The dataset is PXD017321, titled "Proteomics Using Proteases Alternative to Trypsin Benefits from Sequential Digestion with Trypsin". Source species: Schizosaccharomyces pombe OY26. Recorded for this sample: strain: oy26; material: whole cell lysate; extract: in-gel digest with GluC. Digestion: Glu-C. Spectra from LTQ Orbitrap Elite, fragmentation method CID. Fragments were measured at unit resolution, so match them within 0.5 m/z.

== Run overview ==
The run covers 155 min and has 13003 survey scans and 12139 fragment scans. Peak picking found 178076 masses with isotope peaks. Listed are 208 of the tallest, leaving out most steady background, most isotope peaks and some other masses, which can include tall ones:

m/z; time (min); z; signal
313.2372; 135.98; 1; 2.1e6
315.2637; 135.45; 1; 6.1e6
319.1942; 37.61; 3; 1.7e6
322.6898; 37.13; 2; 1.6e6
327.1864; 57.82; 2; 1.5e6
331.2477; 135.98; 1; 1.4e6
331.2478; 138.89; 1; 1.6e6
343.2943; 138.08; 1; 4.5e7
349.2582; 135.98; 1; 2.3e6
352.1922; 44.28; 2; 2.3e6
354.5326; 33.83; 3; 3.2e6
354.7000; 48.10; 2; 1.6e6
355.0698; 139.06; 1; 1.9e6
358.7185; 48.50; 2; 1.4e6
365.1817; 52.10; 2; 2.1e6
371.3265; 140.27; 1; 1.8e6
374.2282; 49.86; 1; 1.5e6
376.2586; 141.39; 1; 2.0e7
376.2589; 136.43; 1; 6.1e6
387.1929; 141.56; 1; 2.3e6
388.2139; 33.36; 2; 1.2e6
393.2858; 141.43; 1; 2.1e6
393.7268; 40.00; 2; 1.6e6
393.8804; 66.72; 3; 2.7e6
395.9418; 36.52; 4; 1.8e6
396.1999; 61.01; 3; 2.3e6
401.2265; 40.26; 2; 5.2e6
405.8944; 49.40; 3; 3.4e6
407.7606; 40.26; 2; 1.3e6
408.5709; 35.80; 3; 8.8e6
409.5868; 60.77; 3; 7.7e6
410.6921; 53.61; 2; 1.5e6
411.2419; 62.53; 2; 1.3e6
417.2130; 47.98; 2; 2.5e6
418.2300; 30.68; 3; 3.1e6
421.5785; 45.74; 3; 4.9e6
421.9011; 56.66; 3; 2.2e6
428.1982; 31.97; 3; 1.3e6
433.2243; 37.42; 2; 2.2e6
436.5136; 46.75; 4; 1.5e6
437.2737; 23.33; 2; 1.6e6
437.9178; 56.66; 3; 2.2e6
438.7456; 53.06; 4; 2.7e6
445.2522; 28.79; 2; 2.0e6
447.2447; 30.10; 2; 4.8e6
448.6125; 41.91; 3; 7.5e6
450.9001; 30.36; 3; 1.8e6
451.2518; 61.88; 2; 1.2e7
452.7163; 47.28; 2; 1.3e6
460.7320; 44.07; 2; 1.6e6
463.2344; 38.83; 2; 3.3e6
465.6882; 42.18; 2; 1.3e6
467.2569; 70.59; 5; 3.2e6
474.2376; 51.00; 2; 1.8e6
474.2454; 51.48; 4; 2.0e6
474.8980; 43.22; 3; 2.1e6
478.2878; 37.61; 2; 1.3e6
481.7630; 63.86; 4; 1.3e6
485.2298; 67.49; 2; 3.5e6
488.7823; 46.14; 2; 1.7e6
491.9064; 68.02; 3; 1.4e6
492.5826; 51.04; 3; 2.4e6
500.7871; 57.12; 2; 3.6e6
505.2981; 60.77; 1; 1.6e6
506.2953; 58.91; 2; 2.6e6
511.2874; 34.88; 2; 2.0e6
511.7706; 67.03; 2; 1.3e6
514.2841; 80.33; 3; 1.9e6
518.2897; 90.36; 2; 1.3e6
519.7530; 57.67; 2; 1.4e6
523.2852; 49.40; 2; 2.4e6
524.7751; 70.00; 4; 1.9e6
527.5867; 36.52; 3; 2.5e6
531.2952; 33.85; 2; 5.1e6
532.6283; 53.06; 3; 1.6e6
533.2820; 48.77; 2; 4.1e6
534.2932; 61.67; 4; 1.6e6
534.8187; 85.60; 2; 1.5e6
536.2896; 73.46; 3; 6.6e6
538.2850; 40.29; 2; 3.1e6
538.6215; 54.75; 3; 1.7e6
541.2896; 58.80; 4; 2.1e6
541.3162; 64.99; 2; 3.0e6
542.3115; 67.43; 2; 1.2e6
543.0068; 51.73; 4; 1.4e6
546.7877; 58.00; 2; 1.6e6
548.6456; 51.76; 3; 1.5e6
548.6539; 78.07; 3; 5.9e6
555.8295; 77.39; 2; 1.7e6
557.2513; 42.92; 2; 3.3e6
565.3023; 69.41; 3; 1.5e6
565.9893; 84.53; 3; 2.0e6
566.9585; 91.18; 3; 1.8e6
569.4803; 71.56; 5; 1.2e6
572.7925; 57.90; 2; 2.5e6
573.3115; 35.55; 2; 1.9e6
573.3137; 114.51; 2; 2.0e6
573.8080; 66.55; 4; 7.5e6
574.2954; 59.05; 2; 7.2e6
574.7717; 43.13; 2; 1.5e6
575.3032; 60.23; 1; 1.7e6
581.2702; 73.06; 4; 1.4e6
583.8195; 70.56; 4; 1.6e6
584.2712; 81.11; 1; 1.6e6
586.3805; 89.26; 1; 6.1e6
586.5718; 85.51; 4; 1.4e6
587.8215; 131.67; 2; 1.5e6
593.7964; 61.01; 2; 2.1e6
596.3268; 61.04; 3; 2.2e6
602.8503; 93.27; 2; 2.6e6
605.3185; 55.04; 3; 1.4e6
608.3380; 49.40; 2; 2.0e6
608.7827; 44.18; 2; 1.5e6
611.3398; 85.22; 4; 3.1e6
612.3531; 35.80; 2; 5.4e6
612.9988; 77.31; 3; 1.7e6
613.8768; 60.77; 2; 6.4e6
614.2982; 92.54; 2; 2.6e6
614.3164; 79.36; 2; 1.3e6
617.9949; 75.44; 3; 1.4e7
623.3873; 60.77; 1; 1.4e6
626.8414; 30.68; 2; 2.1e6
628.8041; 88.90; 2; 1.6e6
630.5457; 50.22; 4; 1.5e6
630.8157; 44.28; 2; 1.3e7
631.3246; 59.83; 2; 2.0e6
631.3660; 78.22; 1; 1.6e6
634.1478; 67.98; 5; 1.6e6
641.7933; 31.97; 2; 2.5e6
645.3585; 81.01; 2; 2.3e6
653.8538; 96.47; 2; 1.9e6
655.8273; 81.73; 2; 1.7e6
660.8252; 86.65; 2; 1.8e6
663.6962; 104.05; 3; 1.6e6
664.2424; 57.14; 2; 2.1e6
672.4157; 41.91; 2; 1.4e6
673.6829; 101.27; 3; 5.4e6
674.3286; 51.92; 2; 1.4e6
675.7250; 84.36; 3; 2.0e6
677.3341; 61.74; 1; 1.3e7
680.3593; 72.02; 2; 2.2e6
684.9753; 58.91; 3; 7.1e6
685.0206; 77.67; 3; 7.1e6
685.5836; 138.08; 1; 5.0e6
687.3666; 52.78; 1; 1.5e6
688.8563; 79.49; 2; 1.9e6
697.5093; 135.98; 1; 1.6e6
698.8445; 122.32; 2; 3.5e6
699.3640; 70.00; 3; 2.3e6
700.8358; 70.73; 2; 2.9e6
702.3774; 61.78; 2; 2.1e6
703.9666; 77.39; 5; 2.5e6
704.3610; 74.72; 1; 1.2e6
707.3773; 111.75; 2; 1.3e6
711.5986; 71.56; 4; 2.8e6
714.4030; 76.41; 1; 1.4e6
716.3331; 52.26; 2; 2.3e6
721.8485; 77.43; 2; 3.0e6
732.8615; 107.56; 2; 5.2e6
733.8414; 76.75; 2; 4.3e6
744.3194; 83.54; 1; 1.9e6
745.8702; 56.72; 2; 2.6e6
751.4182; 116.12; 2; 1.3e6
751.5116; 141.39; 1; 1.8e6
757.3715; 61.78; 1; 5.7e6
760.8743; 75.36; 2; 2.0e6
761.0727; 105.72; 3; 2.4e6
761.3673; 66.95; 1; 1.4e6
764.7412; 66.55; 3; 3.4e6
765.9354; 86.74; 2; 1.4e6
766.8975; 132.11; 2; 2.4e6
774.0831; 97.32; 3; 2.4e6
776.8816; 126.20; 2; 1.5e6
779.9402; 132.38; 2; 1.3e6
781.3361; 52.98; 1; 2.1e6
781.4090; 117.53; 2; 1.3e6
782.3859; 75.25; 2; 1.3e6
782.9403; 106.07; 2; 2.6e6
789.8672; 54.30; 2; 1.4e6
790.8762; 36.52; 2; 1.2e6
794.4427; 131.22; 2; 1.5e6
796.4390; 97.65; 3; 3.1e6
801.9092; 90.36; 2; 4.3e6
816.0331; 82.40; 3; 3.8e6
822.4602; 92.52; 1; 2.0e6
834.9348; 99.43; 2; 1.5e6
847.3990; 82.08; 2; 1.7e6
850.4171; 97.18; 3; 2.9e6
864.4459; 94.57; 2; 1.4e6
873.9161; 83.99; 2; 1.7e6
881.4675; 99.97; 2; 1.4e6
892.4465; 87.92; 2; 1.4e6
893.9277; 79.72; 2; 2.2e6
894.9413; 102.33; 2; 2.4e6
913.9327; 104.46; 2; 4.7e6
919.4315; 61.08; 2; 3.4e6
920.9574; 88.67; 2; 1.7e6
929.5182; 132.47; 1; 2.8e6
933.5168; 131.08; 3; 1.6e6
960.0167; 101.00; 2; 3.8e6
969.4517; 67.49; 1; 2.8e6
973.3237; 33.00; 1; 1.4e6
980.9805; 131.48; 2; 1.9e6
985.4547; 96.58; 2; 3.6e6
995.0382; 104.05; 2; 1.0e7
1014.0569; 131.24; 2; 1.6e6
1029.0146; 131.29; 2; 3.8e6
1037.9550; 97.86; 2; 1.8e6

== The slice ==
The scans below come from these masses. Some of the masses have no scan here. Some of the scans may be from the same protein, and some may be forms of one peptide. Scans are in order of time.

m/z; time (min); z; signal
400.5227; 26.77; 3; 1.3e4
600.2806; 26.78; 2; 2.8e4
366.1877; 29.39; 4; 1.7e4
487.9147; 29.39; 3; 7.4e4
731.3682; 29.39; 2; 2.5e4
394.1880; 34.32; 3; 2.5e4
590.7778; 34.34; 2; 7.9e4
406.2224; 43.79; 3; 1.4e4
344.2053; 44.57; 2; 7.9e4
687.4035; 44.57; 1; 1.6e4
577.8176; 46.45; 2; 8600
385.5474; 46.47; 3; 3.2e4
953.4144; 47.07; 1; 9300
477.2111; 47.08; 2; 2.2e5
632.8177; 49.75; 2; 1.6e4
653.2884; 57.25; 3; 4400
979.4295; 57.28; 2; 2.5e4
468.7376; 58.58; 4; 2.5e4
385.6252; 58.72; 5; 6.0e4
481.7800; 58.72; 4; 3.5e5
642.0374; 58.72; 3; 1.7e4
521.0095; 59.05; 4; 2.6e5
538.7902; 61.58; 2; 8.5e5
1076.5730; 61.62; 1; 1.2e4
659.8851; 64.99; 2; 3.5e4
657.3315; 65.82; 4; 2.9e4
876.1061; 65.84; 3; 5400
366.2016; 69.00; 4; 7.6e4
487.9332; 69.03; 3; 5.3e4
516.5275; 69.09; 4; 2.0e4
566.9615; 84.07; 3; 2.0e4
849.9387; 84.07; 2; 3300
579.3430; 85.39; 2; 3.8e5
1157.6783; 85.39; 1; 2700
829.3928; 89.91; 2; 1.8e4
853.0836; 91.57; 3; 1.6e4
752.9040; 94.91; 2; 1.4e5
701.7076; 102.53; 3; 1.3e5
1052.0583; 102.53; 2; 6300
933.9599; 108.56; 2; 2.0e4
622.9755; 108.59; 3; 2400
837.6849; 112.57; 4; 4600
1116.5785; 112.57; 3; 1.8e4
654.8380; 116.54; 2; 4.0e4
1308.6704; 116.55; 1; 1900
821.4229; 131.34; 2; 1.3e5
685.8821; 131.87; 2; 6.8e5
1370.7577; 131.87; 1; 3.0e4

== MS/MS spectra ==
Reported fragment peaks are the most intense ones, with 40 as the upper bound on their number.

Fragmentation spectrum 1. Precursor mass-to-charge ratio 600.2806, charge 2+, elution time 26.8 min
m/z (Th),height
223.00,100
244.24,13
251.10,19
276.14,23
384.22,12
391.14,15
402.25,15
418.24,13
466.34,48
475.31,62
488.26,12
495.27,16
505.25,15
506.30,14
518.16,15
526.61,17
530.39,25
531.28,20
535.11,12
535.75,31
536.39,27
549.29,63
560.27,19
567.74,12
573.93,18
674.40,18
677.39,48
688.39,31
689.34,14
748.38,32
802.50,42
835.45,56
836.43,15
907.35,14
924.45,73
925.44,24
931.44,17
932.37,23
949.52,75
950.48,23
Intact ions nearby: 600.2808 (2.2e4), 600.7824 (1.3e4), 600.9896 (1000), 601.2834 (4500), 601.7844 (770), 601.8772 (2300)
What each peak is: 276.14 [y2]; 391.14 [y3]; 549.29 [y5]; 677.39 [y6]; 748.38 [y7]; 835.45 [y8]; 418.24 [y8++]; 949.52 [y9]; 475.31 [y9++]; 251.10 [b2]; 924.45 [b9]; 931.44 [y9-H2O]; 505.25 [b5-H2O]; 907.35 [b9-NH3]; 223.00 [a2]; 495.27 [a5]; 836.43 [y8 13C]; 925.44 [b9 13C]; 950.48 [y9 13C]
First choice: SYNSAKSADKE
Certainty: 99%
Lower-ranked matches: none
Source protein: Putative ATP synthase subunit epsilon, mitochondrial (atp15, P87316)

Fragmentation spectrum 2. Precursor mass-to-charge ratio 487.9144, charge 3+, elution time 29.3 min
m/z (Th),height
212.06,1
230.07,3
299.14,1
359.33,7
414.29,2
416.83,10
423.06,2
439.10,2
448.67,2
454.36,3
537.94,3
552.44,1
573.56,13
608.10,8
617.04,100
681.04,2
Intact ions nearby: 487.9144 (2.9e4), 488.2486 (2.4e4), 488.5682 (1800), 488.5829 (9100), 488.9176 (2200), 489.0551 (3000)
What each peak is: 416.83 [y6++]; 537.94 [y8++]; 573.56 [y9++]; 617.04 [y10++]; 681.04 [y11++]; 454.36 [y11+++]; 230.07 [b2]
First choice: TKSAIEDRQREE
Certainty: 99%
Lower-ranked matches: none
Source protein: Oxysterol-binding protein homolog C23B6.01c (SPCC23B6.01c, Q9UUA1)

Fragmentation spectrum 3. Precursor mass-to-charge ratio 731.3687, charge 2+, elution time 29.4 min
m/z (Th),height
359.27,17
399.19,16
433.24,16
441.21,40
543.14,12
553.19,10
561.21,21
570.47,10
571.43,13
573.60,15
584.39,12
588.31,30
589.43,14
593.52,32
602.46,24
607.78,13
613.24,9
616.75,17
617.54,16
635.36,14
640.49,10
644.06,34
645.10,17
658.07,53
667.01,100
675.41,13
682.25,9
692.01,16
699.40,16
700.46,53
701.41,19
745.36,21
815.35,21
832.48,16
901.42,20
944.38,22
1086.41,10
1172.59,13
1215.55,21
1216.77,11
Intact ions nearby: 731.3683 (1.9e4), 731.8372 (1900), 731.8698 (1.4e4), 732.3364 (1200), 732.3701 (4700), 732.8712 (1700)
What each peak is: 433.24 [y3]; 561.21 [y4]; 832.48 [y6]; 616.75 [y10++]; 745.36 [b7]; 901.42 [b8]; 593.52 [b10++]; 658.07 [b11++]; 699.40 [y5-H2O]; 815.35 [y6-NH3]; 944.38 [y7-NH3]; 1215.55 [y10-NH3]; 613.24 [b6-NH3]
First choice: TKSAIEDRQREE
Certainty: 99%
Lower-ranked matches: none
Source protein: Oxysterol-binding protein homolog C23B6.01c (SPCC23B6.01c, Q9UUA1)

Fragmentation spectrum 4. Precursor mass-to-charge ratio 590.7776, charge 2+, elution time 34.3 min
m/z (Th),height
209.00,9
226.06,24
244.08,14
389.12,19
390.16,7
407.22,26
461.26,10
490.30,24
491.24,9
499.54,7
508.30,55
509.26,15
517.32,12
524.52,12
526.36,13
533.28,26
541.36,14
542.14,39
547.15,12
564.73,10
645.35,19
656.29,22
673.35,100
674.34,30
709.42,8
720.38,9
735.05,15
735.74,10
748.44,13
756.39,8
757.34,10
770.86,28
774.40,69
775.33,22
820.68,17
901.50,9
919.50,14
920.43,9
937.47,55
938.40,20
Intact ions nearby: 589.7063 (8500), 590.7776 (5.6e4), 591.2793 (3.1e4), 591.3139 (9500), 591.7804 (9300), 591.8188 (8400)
What each peak is: 461.26 [y4]; 673.35 [y6]; 774.40 [y7]; 937.47 [y8]; 533.28 [y9++]; 244.08 [b2]; 407.22 [b3]; 508.30 [b4]; 720.38 [b6]; 919.50 [b8]; 517.32 [b9++]; 656.29 [y6-NH3]; 756.39 [y7-H2O]; 757.34 [y7-NH3]; 226.06 [b2-H2O]; 389.12 [b3-H2O]; 490.30 [b4-H2O]; 901.50 [b8-H2O]; 509.26 [b4 13C]; 674.34 [y6 13C]; 775.33 [y7 13C]; 938.40 [y8 13C]
First choice: DKYTPDKANE
Certainty: 99%
Lower-ranked matches: none
Source protein: Sulfate adenylyltransferase (sua1, P78937)

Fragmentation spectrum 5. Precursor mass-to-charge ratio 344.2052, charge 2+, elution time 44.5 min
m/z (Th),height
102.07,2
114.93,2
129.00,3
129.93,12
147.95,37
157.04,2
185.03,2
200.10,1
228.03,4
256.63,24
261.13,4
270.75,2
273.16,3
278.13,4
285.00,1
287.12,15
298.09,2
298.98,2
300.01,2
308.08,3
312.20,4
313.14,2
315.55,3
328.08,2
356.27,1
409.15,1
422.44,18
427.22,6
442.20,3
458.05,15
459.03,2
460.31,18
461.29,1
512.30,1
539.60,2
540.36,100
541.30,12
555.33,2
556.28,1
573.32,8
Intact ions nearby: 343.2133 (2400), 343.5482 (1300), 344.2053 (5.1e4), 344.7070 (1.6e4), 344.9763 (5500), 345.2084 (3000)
What each peak is: 147.95 [y1]; 261.13 [y2]; 460.31 [y4]; 573.32 [y5]; 287.12 [y5++]; 228.03 [b3]; 427.22 [b5]; 540.36 [b6]; 129.93 [y1-H2O]; 442.20 [y4-H2O]; 461.29 [y4 13C]; 541.30 [b6 13C]
First choice: GGIKAIE
Certainty: 99%
Lower-ranked matches: none
Source protein: Glutamine synthetase (gln1, Q09179)

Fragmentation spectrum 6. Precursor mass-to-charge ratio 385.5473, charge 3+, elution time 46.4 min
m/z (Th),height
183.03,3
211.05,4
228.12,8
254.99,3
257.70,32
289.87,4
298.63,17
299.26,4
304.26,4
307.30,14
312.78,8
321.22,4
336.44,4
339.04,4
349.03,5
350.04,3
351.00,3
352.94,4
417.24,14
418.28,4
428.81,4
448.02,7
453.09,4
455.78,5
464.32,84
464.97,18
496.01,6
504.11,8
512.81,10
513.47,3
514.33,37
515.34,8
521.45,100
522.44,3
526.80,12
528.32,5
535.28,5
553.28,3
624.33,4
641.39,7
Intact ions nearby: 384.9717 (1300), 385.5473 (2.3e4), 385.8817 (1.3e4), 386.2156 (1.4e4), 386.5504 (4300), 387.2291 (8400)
What each peak is: 304.26 [y2]; 417.24 [y3]; 514.33 [y4]; 257.70 [y4++]; 428.81 [y7++]; 464.32 [y8++]; 521.45 [y9++]; 299.26 [b3]; 641.39 [b6]; 321.22 [b6++]; 504.11 [b9++]; 418.28 [y3 13C]; 515.34 [y4 13C]
First choice: LNARDAPLRE
Certainty: 99%
Lower-ranked matches: none
Source protein: Sulfate adenylyltransferase (sua1, P78937)

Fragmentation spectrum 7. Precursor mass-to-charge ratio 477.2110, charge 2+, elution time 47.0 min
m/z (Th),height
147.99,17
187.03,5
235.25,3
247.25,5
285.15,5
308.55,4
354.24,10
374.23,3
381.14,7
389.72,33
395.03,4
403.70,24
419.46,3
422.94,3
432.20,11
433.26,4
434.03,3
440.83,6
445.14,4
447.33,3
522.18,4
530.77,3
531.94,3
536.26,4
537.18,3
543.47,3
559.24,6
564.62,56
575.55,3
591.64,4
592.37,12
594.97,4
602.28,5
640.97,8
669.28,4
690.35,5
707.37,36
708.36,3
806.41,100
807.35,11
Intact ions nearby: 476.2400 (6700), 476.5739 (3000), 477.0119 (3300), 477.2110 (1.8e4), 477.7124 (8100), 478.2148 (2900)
What each peak is: 147.99 [y1]; 247.25 [y2]; 522.18 [y4]; 669.28 [y5]; 285.15 [b2]; 432.20 [b3]; 592.37 [b4]; 707.37 [b5]; 354.24 [b5++]; 806.41 [b6]; 403.70 [b6++]; 690.35 [b5-NH3]; 433.26 [b3 13C]; 708.36 [b5 13C]; 807.35 [b6 13C]
First choice: RQFC(cam)DVE
Certainty: 85%
Lower-ranked matches: none
Source protein: Sulfate adenylyltransferase (sua1, P78937)

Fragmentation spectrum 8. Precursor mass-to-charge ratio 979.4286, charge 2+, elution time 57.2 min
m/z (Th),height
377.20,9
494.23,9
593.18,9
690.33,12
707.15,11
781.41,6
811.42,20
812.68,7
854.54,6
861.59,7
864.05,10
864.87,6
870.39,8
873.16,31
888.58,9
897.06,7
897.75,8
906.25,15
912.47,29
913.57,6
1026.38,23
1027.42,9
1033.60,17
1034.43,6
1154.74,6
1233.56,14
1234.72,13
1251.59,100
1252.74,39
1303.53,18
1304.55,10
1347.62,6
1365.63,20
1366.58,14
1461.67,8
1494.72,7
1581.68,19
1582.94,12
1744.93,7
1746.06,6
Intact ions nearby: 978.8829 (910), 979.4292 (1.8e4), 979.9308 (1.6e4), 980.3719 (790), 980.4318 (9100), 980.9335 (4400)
What each peak is: 811.42 [y7]; 912.47 [y8]; 1026.38 [y9]; 1154.74 [y10]; 1251.59 [y11]; 1365.63 [y12]; 1494.72 [y13]; 1581.68 [y14]; 1744.93 [y15]; 873.16 [y15++]; 377.20 [b3]; 593.18 [b5]; 707.15 [b6]; 1303.53 [b11]; 1461.67 [b13]; 870.39 [b15++]; 1233.56 [y11-H2O]; 1347.62 [y12-H2O]; 864.05 [y15-H2O++]; 690.33 [b6-NH3]; 897.06 [b16-H2O++]; 913.57 [y8 13C]; 1027.42 [y9 13C]; 1234.72 [y11-H2O 13C]; 1252.74 [y11 13C]; 1304.55 [b11 13C]; 1366.58 [y12 13C]; 1746.06 [y15 13C]
First choice: NVYSENPQNTRGTYDAE
Certainty: 99%
Lower-ranked matches: none
Source protein: Uncharacterized protein C622.14 (SPCC622.14, O94601)

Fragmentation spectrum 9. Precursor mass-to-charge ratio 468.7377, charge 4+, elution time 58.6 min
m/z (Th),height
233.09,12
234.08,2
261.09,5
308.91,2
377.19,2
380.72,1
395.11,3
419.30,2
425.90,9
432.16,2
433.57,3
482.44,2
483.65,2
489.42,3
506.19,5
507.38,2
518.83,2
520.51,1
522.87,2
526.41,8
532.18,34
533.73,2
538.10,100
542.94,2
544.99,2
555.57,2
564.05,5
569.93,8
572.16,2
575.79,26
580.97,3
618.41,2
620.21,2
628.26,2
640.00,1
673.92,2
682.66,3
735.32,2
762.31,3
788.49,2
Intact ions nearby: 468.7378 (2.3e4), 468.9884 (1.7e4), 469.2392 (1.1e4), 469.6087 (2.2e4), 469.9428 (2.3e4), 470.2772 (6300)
What each peak is: 377.19 [y3]; 506.19 [y4]; 762.31 [y7]; 538.10 [y13+++]; 261.09 [b2]; 532.18 [y13-H2O+++]; 233.09 [a2]; 507.38 [y4 13C]
First choice: FLYTRWKN(deam)GAQEKTE
Certainty: 80%
Lower-ranked matches: none
Source protein: Putative ATP synthase subunit epsilon, mitochondrial (atp15, P87316), if the peptide is right

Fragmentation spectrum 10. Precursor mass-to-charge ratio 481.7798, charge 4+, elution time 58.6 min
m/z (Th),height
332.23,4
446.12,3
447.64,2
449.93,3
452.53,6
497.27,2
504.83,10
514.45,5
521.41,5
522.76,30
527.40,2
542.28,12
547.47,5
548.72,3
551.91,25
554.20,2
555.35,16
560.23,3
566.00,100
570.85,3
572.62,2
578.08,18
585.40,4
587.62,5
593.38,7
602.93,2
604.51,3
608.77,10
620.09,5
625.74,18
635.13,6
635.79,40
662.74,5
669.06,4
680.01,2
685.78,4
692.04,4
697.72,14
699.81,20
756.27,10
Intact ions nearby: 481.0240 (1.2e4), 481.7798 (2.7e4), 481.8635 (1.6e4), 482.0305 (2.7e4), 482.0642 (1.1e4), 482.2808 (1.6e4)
What each peak is: 514.45 [y4]; 585.40 [y5]; 521.41 [y9++]; 578.08 [y10++]; 635.79 [y11++]; 699.81 [y12++]; 756.27 [y13++]; 542.28 [y14+++]; 566.00 [y15+++]; 608.77 [y16+++]; 527.40 [b5]
First choice: TKALLKDLNARDAPLRE
Certainty: 99%
Lower-ranked matches: none
Source protein: Sulfate adenylyltransferase (sua1, P78937)

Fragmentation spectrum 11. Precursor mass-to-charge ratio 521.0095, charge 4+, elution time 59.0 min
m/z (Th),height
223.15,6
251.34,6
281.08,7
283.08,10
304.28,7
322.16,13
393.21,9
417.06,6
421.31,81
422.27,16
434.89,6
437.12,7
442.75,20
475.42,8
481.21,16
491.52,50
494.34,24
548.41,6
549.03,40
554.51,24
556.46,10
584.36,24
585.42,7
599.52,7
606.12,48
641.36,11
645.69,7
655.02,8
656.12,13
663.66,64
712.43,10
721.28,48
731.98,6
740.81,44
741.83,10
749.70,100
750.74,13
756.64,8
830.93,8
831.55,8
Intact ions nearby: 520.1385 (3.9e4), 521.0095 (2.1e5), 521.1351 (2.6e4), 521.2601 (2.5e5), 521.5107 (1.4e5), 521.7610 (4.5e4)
What each peak is: 712.43 [y6]; 434.89 [y7++]; 491.52 [y8++]; 549.03 [y9++]; 606.12 [y10++]; 663.66 [y11++]; 442.75 [y11+++]; 721.28 [y12++]; 749.70 [y13++]; 830.93 [y14++]; 554.51 [y14+++]; 251.34 [b2]; 322.16 [b3]; 421.31 [b4]; 584.36 [b5]; 641.36 [b6]; 304.28 [b3-H2O]; 223.15 [a2]; 481.21 [y4-NH3 or y12+++]; 422.27 [b4 13C]; 585.42 [b5 13C]
First choice: HIAVYGDDNDLRLTGRHE
Certainty: 99%
Lower-ranked matches: none
Source protein: Glutamine synthetase (gln1, Q09179)

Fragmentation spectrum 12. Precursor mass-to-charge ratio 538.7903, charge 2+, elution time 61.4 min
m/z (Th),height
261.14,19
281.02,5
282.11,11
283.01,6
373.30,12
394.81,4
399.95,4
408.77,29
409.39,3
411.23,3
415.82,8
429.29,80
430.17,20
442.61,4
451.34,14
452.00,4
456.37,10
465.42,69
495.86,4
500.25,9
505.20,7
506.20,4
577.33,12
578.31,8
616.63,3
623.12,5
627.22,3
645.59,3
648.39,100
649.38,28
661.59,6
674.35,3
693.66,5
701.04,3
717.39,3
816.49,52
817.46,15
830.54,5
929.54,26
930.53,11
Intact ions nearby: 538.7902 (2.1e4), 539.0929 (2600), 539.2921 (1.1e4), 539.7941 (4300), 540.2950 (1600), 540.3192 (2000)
What each peak is: 261.14 [y2]; 429.29 [y4]; 500.25 [y5]; 577.33 [b5]; 648.39 [b6]; 373.30 [b7++]; 816.49 [b8]; 408.77 [b8++]; 929.54 [b9]; 465.42 [b9++]; 411.23 [y4-H2O]; 717.39 [a7]; 430.17 [y4 13C]; 649.38 [b6 13C]; 817.46 [b8 13C]; 930.53 [b9 13C]
First choice: VRYSAAPALE
Certainty: 99%
Lower-ranked matches: none
Source protein: Large ribosomal subunit protein uL22B (rpl1702, O59794)

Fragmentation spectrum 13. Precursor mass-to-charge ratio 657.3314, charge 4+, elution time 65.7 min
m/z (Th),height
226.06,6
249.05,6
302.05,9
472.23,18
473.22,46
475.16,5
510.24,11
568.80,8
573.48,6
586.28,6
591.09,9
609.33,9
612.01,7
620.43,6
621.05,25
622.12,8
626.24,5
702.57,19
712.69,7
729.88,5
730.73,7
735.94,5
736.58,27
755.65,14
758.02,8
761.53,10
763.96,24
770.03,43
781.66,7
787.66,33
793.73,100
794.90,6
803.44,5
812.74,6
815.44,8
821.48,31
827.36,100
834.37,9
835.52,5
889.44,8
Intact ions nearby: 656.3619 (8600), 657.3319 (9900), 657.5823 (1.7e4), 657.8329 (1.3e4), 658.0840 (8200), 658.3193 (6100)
What each peak is: 249.05 [y2]; 834.37 [b6]; 761.53 [b12++]; 770.03 [b19+++]; 793.73 [b20+++]; 827.36 [b21+++]; 302.05 [y3-H2O]; 702.57 [y13++ or b17+++]; 835.52 [b6 13C]
First choice: SQRLWYKTC(cam)QAVIARDQTTATE
Certainty: 90%
Lower-ranked matches: none
Source protein: Oxysterol-binding protein homolog C23B6.01c (SPCC23B6.01c, Q9UUA1)

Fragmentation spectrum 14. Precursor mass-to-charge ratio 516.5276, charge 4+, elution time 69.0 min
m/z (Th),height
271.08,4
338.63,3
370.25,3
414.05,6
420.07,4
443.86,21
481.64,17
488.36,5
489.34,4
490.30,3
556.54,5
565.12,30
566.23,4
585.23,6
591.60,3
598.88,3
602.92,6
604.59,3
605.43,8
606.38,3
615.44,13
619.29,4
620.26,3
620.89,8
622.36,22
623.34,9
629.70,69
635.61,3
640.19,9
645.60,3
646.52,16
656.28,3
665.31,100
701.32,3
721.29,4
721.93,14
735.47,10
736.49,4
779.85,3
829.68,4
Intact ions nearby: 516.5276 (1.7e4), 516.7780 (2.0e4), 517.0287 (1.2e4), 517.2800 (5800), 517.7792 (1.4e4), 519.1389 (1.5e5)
What each peak is: 488.36 [y4]; 565.12 [y9++]; 629.70 [y10++]; 665.31 [y11++]; 443.86 [y11+++]; 481.64 [y12+++]; 829.68 [y14++]; 622.36 [b5]; 735.47 [b6]; 623.34 [b5 13C]; 736.49 [b6 13C]
First choice: KYNTDIAEDLRQKIRAE
Certainty: 99%
Lower-ranked matches: none
Source protein: Uncharacterized protein C622.14 (SPCC622.14, O94601)

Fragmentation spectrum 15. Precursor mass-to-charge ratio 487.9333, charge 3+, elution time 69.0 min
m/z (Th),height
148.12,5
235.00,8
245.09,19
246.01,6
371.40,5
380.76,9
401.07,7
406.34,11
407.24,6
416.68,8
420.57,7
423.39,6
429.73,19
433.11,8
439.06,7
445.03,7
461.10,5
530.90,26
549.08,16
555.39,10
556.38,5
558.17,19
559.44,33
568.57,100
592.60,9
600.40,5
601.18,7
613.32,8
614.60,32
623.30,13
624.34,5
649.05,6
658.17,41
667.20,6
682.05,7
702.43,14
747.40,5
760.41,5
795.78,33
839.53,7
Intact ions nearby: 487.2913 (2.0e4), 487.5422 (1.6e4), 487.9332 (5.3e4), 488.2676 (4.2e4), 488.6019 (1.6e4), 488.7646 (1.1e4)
What each peak is: 148.12 [y1]; 235.00 [y2]; 623.30 [y5]; 760.41 [y6]; 380.76 [y6++]; 416.68 [y10+++]; 682.05 [y11++]; 371.40 [b3]; 555.39 [b5]; 702.43 [b6]; 839.53 [b7]; 420.57 [b7++]; 558.17 [b9++]; 614.60 [b10++]; 658.17 [b11++]; 549.08 [b9-H2O++]; 649.05 [b11-H2O++]; 556.38 [b5 13C]
First choice: VDRIAFHKFLSE
Certainty: 99%
Lower-ranked matches: none
Source protein: Oxysterol-binding protein homolog C23B6.01c (SPCC23B6.01c, Q9UUA1)

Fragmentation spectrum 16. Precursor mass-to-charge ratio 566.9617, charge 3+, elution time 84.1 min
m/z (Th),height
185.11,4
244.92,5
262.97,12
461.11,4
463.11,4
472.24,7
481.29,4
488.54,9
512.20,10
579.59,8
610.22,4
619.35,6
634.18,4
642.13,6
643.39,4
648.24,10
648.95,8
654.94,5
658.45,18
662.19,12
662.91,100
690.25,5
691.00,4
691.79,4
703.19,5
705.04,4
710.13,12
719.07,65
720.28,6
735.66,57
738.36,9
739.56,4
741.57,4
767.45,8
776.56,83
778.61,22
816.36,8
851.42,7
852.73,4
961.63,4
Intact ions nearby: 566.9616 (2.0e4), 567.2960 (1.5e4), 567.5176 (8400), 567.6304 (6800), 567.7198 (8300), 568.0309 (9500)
What each peak is: 262.97 [y2]; 610.22 [y5]; 738.36 [y6]; 851.42 [y7]; 472.24 [b5]; 619.35 [b6]; 961.63 [b9]; 662.19 [b12++]; 719.07 [b13++]; 776.56 [b14++]; 648.95 [y11-H2O++]; 710.13 [b13-H2O++]; 767.45 [b14-H2O++]; 739.56 [y6 13C]
First choice: GAKQSFTQLKSFLDE
Certainty: 99%
Lower-ranked matches: none
Source protein: Uncharacterized protein C622.14 (SPCC622.14, O94601)

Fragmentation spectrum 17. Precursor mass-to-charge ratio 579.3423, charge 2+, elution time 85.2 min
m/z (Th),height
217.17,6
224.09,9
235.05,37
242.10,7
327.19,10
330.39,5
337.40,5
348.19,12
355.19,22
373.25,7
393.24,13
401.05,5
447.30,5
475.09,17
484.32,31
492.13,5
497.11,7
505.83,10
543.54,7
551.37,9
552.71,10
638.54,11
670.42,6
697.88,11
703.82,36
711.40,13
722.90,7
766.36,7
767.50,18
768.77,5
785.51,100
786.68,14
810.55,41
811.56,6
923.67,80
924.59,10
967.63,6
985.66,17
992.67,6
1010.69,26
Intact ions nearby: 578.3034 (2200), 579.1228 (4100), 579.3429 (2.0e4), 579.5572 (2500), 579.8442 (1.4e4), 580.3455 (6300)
What each peak is: 235.05 [y2]; 348.19 [y3]; 447.30 [y4]; 785.51 [y7]; 393.24 [y7++]; 985.66 [y9]; 373.25 [b4]; 711.40 [b7]; 810.55 [b8]; 923.67 [b9]; 1010.69 [b10]; 505.83 [b10++]; 217.17 [y2-H2O]; 670.42 [y6-H2O]; 767.50 [y7-H2O]; 967.63 [y9-H2O]; 484.32 [y9-H2O++]; 242.10 [b3-H2O]; 355.19 [b4-H2O]; 992.67 [b10-H2O]; 786.68 [y7 13C]; 811.56 [b8 13C]; 924.59 [b9 13C]
First choice: ATSLPKIVLSE
Certainty: 99%
Lower-ranked matches: none
Source protein: Sulfate adenylyltransferase (sua1, P78937)

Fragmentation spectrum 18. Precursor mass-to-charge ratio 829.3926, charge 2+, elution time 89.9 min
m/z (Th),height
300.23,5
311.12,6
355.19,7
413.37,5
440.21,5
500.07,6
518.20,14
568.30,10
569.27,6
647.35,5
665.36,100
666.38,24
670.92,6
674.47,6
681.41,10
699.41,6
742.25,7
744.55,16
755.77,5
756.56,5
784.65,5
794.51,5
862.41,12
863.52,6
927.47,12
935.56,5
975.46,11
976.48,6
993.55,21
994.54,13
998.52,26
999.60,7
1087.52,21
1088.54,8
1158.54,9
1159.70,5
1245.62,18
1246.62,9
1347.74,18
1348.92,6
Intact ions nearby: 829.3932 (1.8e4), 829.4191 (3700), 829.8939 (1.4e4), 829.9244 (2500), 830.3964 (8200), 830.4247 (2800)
What each peak is: 311.12 [y2]; 440.21 [y3]; 568.30 [y4]; 665.36 [y5]; 927.47 [y7]; 1087.52 [y8]; 1158.54 [y9]; 1245.62 [y10]; 300.23 [b3]; 413.37 [b4]; 993.55 [b9]; 1347.74 [b12]; 674.47 [b12++]; 647.35 [y5-H2O]; 670.92 [y11-H2O++]; 975.46 [b9-H2O]; 666.38 [y5 13C]; 976.48 [b9-H2O 13C]; 994.54 [b9 13C]; 1088.54 [y8 13C]; 1159.70 [y9 13C]; 1246.62 [y10 13C]; 1348.92 [b12 13C]
First choice: ADLLSAC(cam)VYPKEYE
Certainty: 99%
Lower-ranked matches: none
Source protein: Uncharacterized methyltransferase C1B3.06c (SPAC1B3.06c, O13871)

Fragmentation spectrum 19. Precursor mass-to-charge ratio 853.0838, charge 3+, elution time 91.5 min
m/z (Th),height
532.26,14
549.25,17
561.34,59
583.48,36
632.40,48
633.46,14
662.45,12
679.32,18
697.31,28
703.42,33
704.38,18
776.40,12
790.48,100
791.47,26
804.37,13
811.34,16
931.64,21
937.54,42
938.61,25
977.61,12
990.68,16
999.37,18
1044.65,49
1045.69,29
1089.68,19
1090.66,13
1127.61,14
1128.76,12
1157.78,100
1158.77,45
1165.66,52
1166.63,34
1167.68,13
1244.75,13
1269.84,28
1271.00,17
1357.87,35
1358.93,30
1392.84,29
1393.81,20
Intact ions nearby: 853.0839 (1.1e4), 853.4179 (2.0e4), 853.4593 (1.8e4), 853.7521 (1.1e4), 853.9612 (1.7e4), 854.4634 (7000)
What each peak is: 561.34 [y5]; 632.40 [y6]; 703.42 [y7]; 790.48 [y8]; 937.54 [y9]; 1165.66 [y11]; 583.48 [y11++]; 1089.68 [b11]; 1392.84 [b14]; 697.31 [b14++]; 999.37 [b20++]; 1127.61 [b23++]; 804.37 [b24+++]; 811.34 [b16++ or b9-H2O]; 633.46 [y6 13C]; 704.38 [y7 13C]; 938.61 [y9 13C]; 1090.66 [b11 13C]; 1166.63 [y11 13C]; 1393.81 [b14 13C]
First choice: VGGNSNAKTFLSTDPMFSAAGSIRE
Certainty: 90%
Lower-ranked matches: none
Source protein: Uncharacterized protein C622.14 (SPCC622.14, O94601)

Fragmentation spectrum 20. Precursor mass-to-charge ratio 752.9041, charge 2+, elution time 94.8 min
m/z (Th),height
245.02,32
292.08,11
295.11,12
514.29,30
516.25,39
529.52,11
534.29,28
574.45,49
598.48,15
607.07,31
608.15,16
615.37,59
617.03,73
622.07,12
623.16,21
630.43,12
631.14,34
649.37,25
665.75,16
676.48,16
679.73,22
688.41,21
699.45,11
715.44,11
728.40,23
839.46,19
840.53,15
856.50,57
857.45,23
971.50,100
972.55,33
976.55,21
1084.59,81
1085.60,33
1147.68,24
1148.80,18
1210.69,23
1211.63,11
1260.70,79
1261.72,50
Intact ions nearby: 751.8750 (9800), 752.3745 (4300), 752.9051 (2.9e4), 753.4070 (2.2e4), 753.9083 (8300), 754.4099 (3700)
What each peak is: 245.02 [y2]; 514.29 [y4]; 615.37 [y5]; 728.40 [y6]; 856.50 [y7]; 971.50 [y8]; 1084.59 [y9]; 607.07 [y10++]; 688.41 [y11++]; 534.29 [b4]; 649.37 [b5]; 1147.68 [b9]; 574.45 [b9++]; 1260.70 [b10]; 839.46 [y7-NH3]; 516.25 [b4-H2O]; 857.45 [y7 13C]; 972.55 [y8 13C]; 1085.60 [y9 13C]; 1148.80 [b9 13C]; 1261.72 [b10 13C]
First choice: (ac)-SYKLDQLTRLPE
Certainty: 99%
Lower-ranked matches: none
Source protein: Uncharacterized protein C622.14 (SPCC622.14, O94601)

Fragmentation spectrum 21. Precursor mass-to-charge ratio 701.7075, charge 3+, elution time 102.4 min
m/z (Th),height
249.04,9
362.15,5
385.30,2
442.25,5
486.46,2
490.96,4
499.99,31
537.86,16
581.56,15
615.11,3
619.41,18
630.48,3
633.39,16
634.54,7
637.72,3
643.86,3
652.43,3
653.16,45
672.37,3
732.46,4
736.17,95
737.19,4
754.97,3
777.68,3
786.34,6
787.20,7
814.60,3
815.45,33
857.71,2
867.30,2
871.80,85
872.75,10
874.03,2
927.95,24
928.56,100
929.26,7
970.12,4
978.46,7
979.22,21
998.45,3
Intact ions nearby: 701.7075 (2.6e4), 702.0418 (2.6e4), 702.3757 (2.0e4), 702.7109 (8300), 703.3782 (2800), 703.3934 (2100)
What each peak is: 249.04 [y2]; 362.15 [y3]; 633.39 [y6]; 732.46 [y7]; 442.25 [b8++]; 998.45 [b9]; 499.99 [b9++]; 736.17 [b13++]; 786.34 [b14++]; 871.80 [b16++]; 581.56 [b16+++]; 927.95 [b17++]; 619.41 [b17+++]; 978.46 [b18++]; 653.16 [b18+++]; 537.86 [b15-H2O+++]; 634.54 [y6 13C]
First choice: DRRPASSIDPYLVTGIITE
Certainty: 99%
Lower-ranked matches: none
Source protein: Glutamine synthetase (gln1, Q09179)

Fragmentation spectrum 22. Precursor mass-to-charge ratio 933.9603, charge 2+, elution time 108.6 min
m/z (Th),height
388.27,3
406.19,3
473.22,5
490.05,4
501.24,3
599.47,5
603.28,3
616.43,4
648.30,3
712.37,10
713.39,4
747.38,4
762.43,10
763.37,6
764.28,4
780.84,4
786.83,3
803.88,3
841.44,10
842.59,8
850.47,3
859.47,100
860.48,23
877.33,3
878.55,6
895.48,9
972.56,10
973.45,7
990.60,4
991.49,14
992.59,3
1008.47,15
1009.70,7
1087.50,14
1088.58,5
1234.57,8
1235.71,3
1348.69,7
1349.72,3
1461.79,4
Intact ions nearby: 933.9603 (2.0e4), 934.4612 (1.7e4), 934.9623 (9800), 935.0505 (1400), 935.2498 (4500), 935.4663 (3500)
What each peak is: 648.30 [y6]; 859.47 [y8]; 972.56 [y9]; 1087.50 [y10]; 1234.57 [y11]; 1348.69 [y12]; 1461.79 [y13]; 406.19 [b3]; 895.48 [b7]; 1008.47 [b8]; 841.44 [y8-H2O]; 388.27 [b3-H2O]; 501.24 [b4-H2O]; 616.43 [b5-NH3]; 877.33 [b7-H2O]; 878.55 [b7-NH3]; 990.60 [b8-H2O]; 991.49 [b8-NH3]; 762.43 [y7 or b6-H2O]; 860.48 [y8 13C]; 973.45 [y9 13C]; 992.59 [b8-NH3 13C]; 1235.71 [y11 13C]; 1349.72 [y12 13C]
First choice: EYILNFDIPNGKSDLE
Certainty: 99%
Lower-ranked matches: none
Source protein: Oxysterol-binding protein homolog C23B6.01c (SPCC23B6.01c, Q9UUA1)

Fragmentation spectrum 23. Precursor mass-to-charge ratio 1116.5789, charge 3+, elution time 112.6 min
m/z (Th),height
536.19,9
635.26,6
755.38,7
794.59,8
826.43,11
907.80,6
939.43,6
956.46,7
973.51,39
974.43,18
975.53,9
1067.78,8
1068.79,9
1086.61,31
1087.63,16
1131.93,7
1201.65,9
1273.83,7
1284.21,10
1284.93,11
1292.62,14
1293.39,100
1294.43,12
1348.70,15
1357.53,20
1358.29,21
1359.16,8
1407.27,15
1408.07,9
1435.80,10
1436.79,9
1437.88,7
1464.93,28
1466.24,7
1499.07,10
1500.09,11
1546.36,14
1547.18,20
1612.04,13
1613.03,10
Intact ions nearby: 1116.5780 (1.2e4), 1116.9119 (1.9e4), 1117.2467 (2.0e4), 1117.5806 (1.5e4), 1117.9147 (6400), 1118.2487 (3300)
What each peak is: 973.51 [y9]; 1086.61 [y10]; 1201.65 [y11]; 1435.80 [y13]; 1292.62 [y24++]; 1357.53 [y25++]; 536.19 [b4]; 635.26 [b5]; 1131.93 [b20++]; 1500.09 [b27++]; 1067.78 [b29+++ or y29-H2O+++]; 1436.79 [y13 13C]
First choice: (ac)-SQYDVEPLLSKAAILNKYADLPQNGKVMAE
Certainty: 90%
Lower-ranked matches: none
Source protein: Glutamine synthetase (gln1, Q09179)

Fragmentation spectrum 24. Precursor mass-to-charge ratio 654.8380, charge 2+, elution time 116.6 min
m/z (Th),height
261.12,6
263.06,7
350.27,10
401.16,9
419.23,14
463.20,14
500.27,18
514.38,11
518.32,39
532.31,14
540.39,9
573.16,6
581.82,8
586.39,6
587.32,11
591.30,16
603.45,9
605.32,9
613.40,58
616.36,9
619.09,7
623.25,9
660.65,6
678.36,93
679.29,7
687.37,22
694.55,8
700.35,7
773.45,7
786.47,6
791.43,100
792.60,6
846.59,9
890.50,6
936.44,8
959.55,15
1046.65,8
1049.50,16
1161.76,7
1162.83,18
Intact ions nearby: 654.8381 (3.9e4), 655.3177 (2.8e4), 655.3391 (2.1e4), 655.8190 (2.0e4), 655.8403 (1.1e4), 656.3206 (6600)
What each peak is: 263.06 [y2]; 350.27 [y3]; 463.20 [y4]; 591.30 [y5]; 678.36 [y6]; 791.43 [y7]; 890.50 [y8]; 419.23 [b4]; 518.32 [b5]; 846.59 [b8]; 959.55 [b9]; 1046.65 [b10]; 1161.76 [b11]; 573.16 [y5-H2O]; 773.45 [y7-H2O]; 401.16 [b4-H2O]; 500.27 [b5-H2O]; 613.40 [b6-H2O]; 700.35 [b7-H2O]; 603.45 [a6]; 679.29 [y6 13C]; 792.60 [y7 13C]
First choice: VTFAVLSQLSDE
Certainty: 99%
Lower-ranked matches: none
Source protein: Sulfate adenylyltransferase (sua1, P78937)

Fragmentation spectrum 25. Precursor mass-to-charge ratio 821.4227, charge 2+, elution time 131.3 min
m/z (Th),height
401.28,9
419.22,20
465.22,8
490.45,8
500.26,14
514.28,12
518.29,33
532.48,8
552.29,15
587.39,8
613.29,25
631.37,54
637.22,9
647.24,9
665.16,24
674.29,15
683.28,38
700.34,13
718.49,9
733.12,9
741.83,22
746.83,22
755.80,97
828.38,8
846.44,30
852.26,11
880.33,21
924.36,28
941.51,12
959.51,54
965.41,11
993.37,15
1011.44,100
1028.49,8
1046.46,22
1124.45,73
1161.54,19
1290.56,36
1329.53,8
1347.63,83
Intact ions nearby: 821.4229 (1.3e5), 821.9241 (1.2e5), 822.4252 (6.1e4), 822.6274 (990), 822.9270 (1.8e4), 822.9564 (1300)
Compared with scan 24, this peptide measures about 333.17 Da heavier. Shared peaks include scan 24's b4, b5, b8, b9, b10 and b11. Moved by the same mass: that scan's y3 to 683.28 (y6 here), y5 to 924.36 (y8 here), y6 to 1011.44 (y9 here), y7 to 1124.45 (y10 here).
What each peak is: 683.28 [y6]; 924.36 [y8]; 1011.44 [y9]; 1124.45 [y10]; 419.22 [b4]; 518.29 [b5]; 631.37 [b6]; 718.49 [b7]; 846.44 [b8]; 959.51 [b9]; 1046.46 [b10]; 1161.54 [b11]; 1290.56 [b12]; 1347.63 [b13]; 665.16 [y6-H2O]; 993.37 [y9-H2O]; 401.28 [b4-H2O]; 500.26 [b5-H2O]; 613.29 [b6-H2O]; 700.34 [b7-H2O]; 828.38 [b8-H2O]; 941.51 [b9-H2O]; 1028.49 [b10-H2O]; 1329.53 [b13-H2O]; 490.45 [a5]
First choice: VTFAVLSQLSDEGYL
Certainty: 99%
Lower-ranked matches: none
Source protein: Sulfate adenylyltransferase (sua1, P78937)

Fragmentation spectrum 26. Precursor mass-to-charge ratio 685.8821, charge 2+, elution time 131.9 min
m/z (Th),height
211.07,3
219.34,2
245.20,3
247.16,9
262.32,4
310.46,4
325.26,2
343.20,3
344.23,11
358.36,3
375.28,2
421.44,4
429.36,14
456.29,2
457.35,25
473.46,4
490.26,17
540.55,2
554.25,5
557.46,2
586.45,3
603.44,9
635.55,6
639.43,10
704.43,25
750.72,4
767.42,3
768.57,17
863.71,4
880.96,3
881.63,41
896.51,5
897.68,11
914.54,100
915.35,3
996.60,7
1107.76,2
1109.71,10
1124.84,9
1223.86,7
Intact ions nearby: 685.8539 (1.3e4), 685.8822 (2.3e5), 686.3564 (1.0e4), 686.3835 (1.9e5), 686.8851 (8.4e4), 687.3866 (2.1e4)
What each peak is: 262.32 [y2]; 375.28 [y3]; 490.26 [y4]; 603.44 [y5]; 704.43 [y6]; 914.54 [y8]; 1124.84 [y10]; 247.16 [b2]; 344.23 [b3]; 457.35 [b4]; 554.25 [b5]; 768.57 [b7]; 881.63 [b8]; 996.60 [b9]; 1109.71 [b10]; 1223.86 [b11]; 245.20 [y2-NH3]; 358.36 [y3-NH3]; 586.45 [y5-NH3]; 896.51 [y8-H2O]; 1107.76 [y10-NH3]; 863.71 [b8-H2O]; 219.34 [a2]; 429.36 [a4]; 639.43 [a6]; 915.35 [y8 13C]
First choice: VFPIPITLDLNE
Certainty: 99%
Lower-ranked matches: none
Source protein: Sulfate adenylyltransferase (sua1, P78937)

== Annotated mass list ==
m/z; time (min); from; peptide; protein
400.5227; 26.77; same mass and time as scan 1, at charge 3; SYNSAKSADKE; atp15
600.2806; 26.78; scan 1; SYNSAKSADKE; atp15
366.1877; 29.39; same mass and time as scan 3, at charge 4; TKSAIEDRQREE; SPCC23B6.01c
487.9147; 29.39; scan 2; TKSAIEDRQREE; SPCC23B6.01c
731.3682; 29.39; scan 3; TKSAIEDRQREE; SPCC23B6.01c
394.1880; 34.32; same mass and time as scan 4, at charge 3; DKYTPDKANE; sua1
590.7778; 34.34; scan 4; DKYTPDKANE; sua1
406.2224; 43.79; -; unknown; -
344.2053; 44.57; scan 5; GGIKAIE; gln1
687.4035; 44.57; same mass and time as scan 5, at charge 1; GGIKAIE; gln1
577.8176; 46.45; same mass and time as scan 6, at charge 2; LNARDAPLRE; sua1
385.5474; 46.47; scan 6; LNARDAPLRE; sua1
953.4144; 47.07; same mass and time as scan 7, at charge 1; RQFC(cam)DVE; sua1
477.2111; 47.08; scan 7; RQFC(cam)DVE; sua1
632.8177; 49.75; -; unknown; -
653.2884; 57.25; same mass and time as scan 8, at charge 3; NVYSENPQNTRGTYDAE; SPCC622.14
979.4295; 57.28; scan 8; NVYSENPQNTRGTYDAE; SPCC622.14
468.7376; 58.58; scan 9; FLYTRWKN(deam)GAQEKTE (uncertain); atp15, if the peptide is right
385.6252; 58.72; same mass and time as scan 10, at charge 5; TKALLKDLNARDAPLRE; sua1
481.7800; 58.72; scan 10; TKALLKDLNARDAPLRE; sua1
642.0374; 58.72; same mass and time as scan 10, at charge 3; TKALLKDLNARDAPLRE; sua1
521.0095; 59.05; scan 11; HIAVYGDDNDLRLTGRHE; gln1
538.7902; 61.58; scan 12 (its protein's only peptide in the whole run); VRYSAAPALE; rpl1702 (rests on one peptide)
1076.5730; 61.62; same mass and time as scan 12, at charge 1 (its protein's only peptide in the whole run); VRYSAAPALE; rpl1702 (rests on one peptide)
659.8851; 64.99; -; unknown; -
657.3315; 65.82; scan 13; SQRLWYKTC(cam)QAVIARDQTTATE; SPCC23B6.01c
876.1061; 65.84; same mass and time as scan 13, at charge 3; SQRLWYKTC(cam)QAVIARDQTTATE; SPCC23B6.01c
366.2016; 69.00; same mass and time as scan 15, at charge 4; VDRIAFHKFLSE; SPCC23B6.01c
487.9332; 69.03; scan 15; VDRIAFHKFLSE; SPCC23B6.01c
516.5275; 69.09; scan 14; KYNTDIAEDLRQKIRAE; SPCC622.14
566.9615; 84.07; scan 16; GAKQSFTQLKSFLDE; SPCC622.14
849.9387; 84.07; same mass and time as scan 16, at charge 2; GAKQSFTQLKSFLDE; SPCC622.14
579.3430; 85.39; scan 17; ATSLPKIVLSE; sua1
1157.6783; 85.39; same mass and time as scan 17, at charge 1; ATSLPKIVLSE; sua1
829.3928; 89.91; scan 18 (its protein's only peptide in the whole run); ADLLSAC(cam)VYPKEYE; SPAC1B3.06c (rests on one peptide)
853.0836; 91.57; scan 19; VGGNSNAKTFLSTDPMFSAAGSIRE; SPCC622.14
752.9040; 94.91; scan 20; (ac)-SYKLDQLTRLPE; SPCC622.14
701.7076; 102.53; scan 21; DRRPASSIDPYLVTGIITE; gln1
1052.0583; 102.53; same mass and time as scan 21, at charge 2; DRRPASSIDPYLVTGIITE; gln1
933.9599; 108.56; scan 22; EYILNFDIPNGKSDLE; SPCC23B6.01c
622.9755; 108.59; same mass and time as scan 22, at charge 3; EYILNFDIPNGKSDLE; SPCC23B6.01c
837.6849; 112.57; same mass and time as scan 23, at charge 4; (ac)-SQYDVEPLLSKAAILNKYADLPQNGKVMAE; gln1
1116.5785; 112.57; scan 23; (ac)-SQYDVEPLLSKAAILNKYADLPQNGKVMAE; gln1
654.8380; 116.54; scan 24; VTFAVLSQLSDE; sua1
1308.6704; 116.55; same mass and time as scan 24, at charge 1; VTFAVLSQLSDE; sua1
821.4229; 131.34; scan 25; VTFAVLSQLSDEGYL; sua1
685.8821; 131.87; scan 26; VFPIPITLDLNE; sua1
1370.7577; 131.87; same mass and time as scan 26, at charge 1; VFPIPITLDLNE; sua1

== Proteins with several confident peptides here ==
- Scans 2, 3, 13, 15 and 22: 4 peptides of Oxysterol-binding protein homolog C23B6.01c (SPCC23B6.01c, Q9UUA1). These scans cover residues 304-337, 360-375 and 390-401 of its 479 residues.
- Scans 4, 6, 7, 10, 17, 24, 25 and 26: 8 peptides of Sulfate adenylyltransferase (sua1, P78937). These scans cover residues 2-18, 24-41, 74-85, 116-125 and 476-490 of its 490 residues.
- Scans 5, 11, 21 and 23: 4 peptides of Glutamine synthetase (gln1, Q09179). These scans cover residues 2-31, 266-272, 285-302 and 336-354 of its 359 residues.
- Scans 8, 14, 16, 19 and 20: 5 peptides of Uncharacterized protein C622.14 (SPCC622.14, O94601). These scans cover residues 2-13, 72-113 and 264-295 of its 321 residues.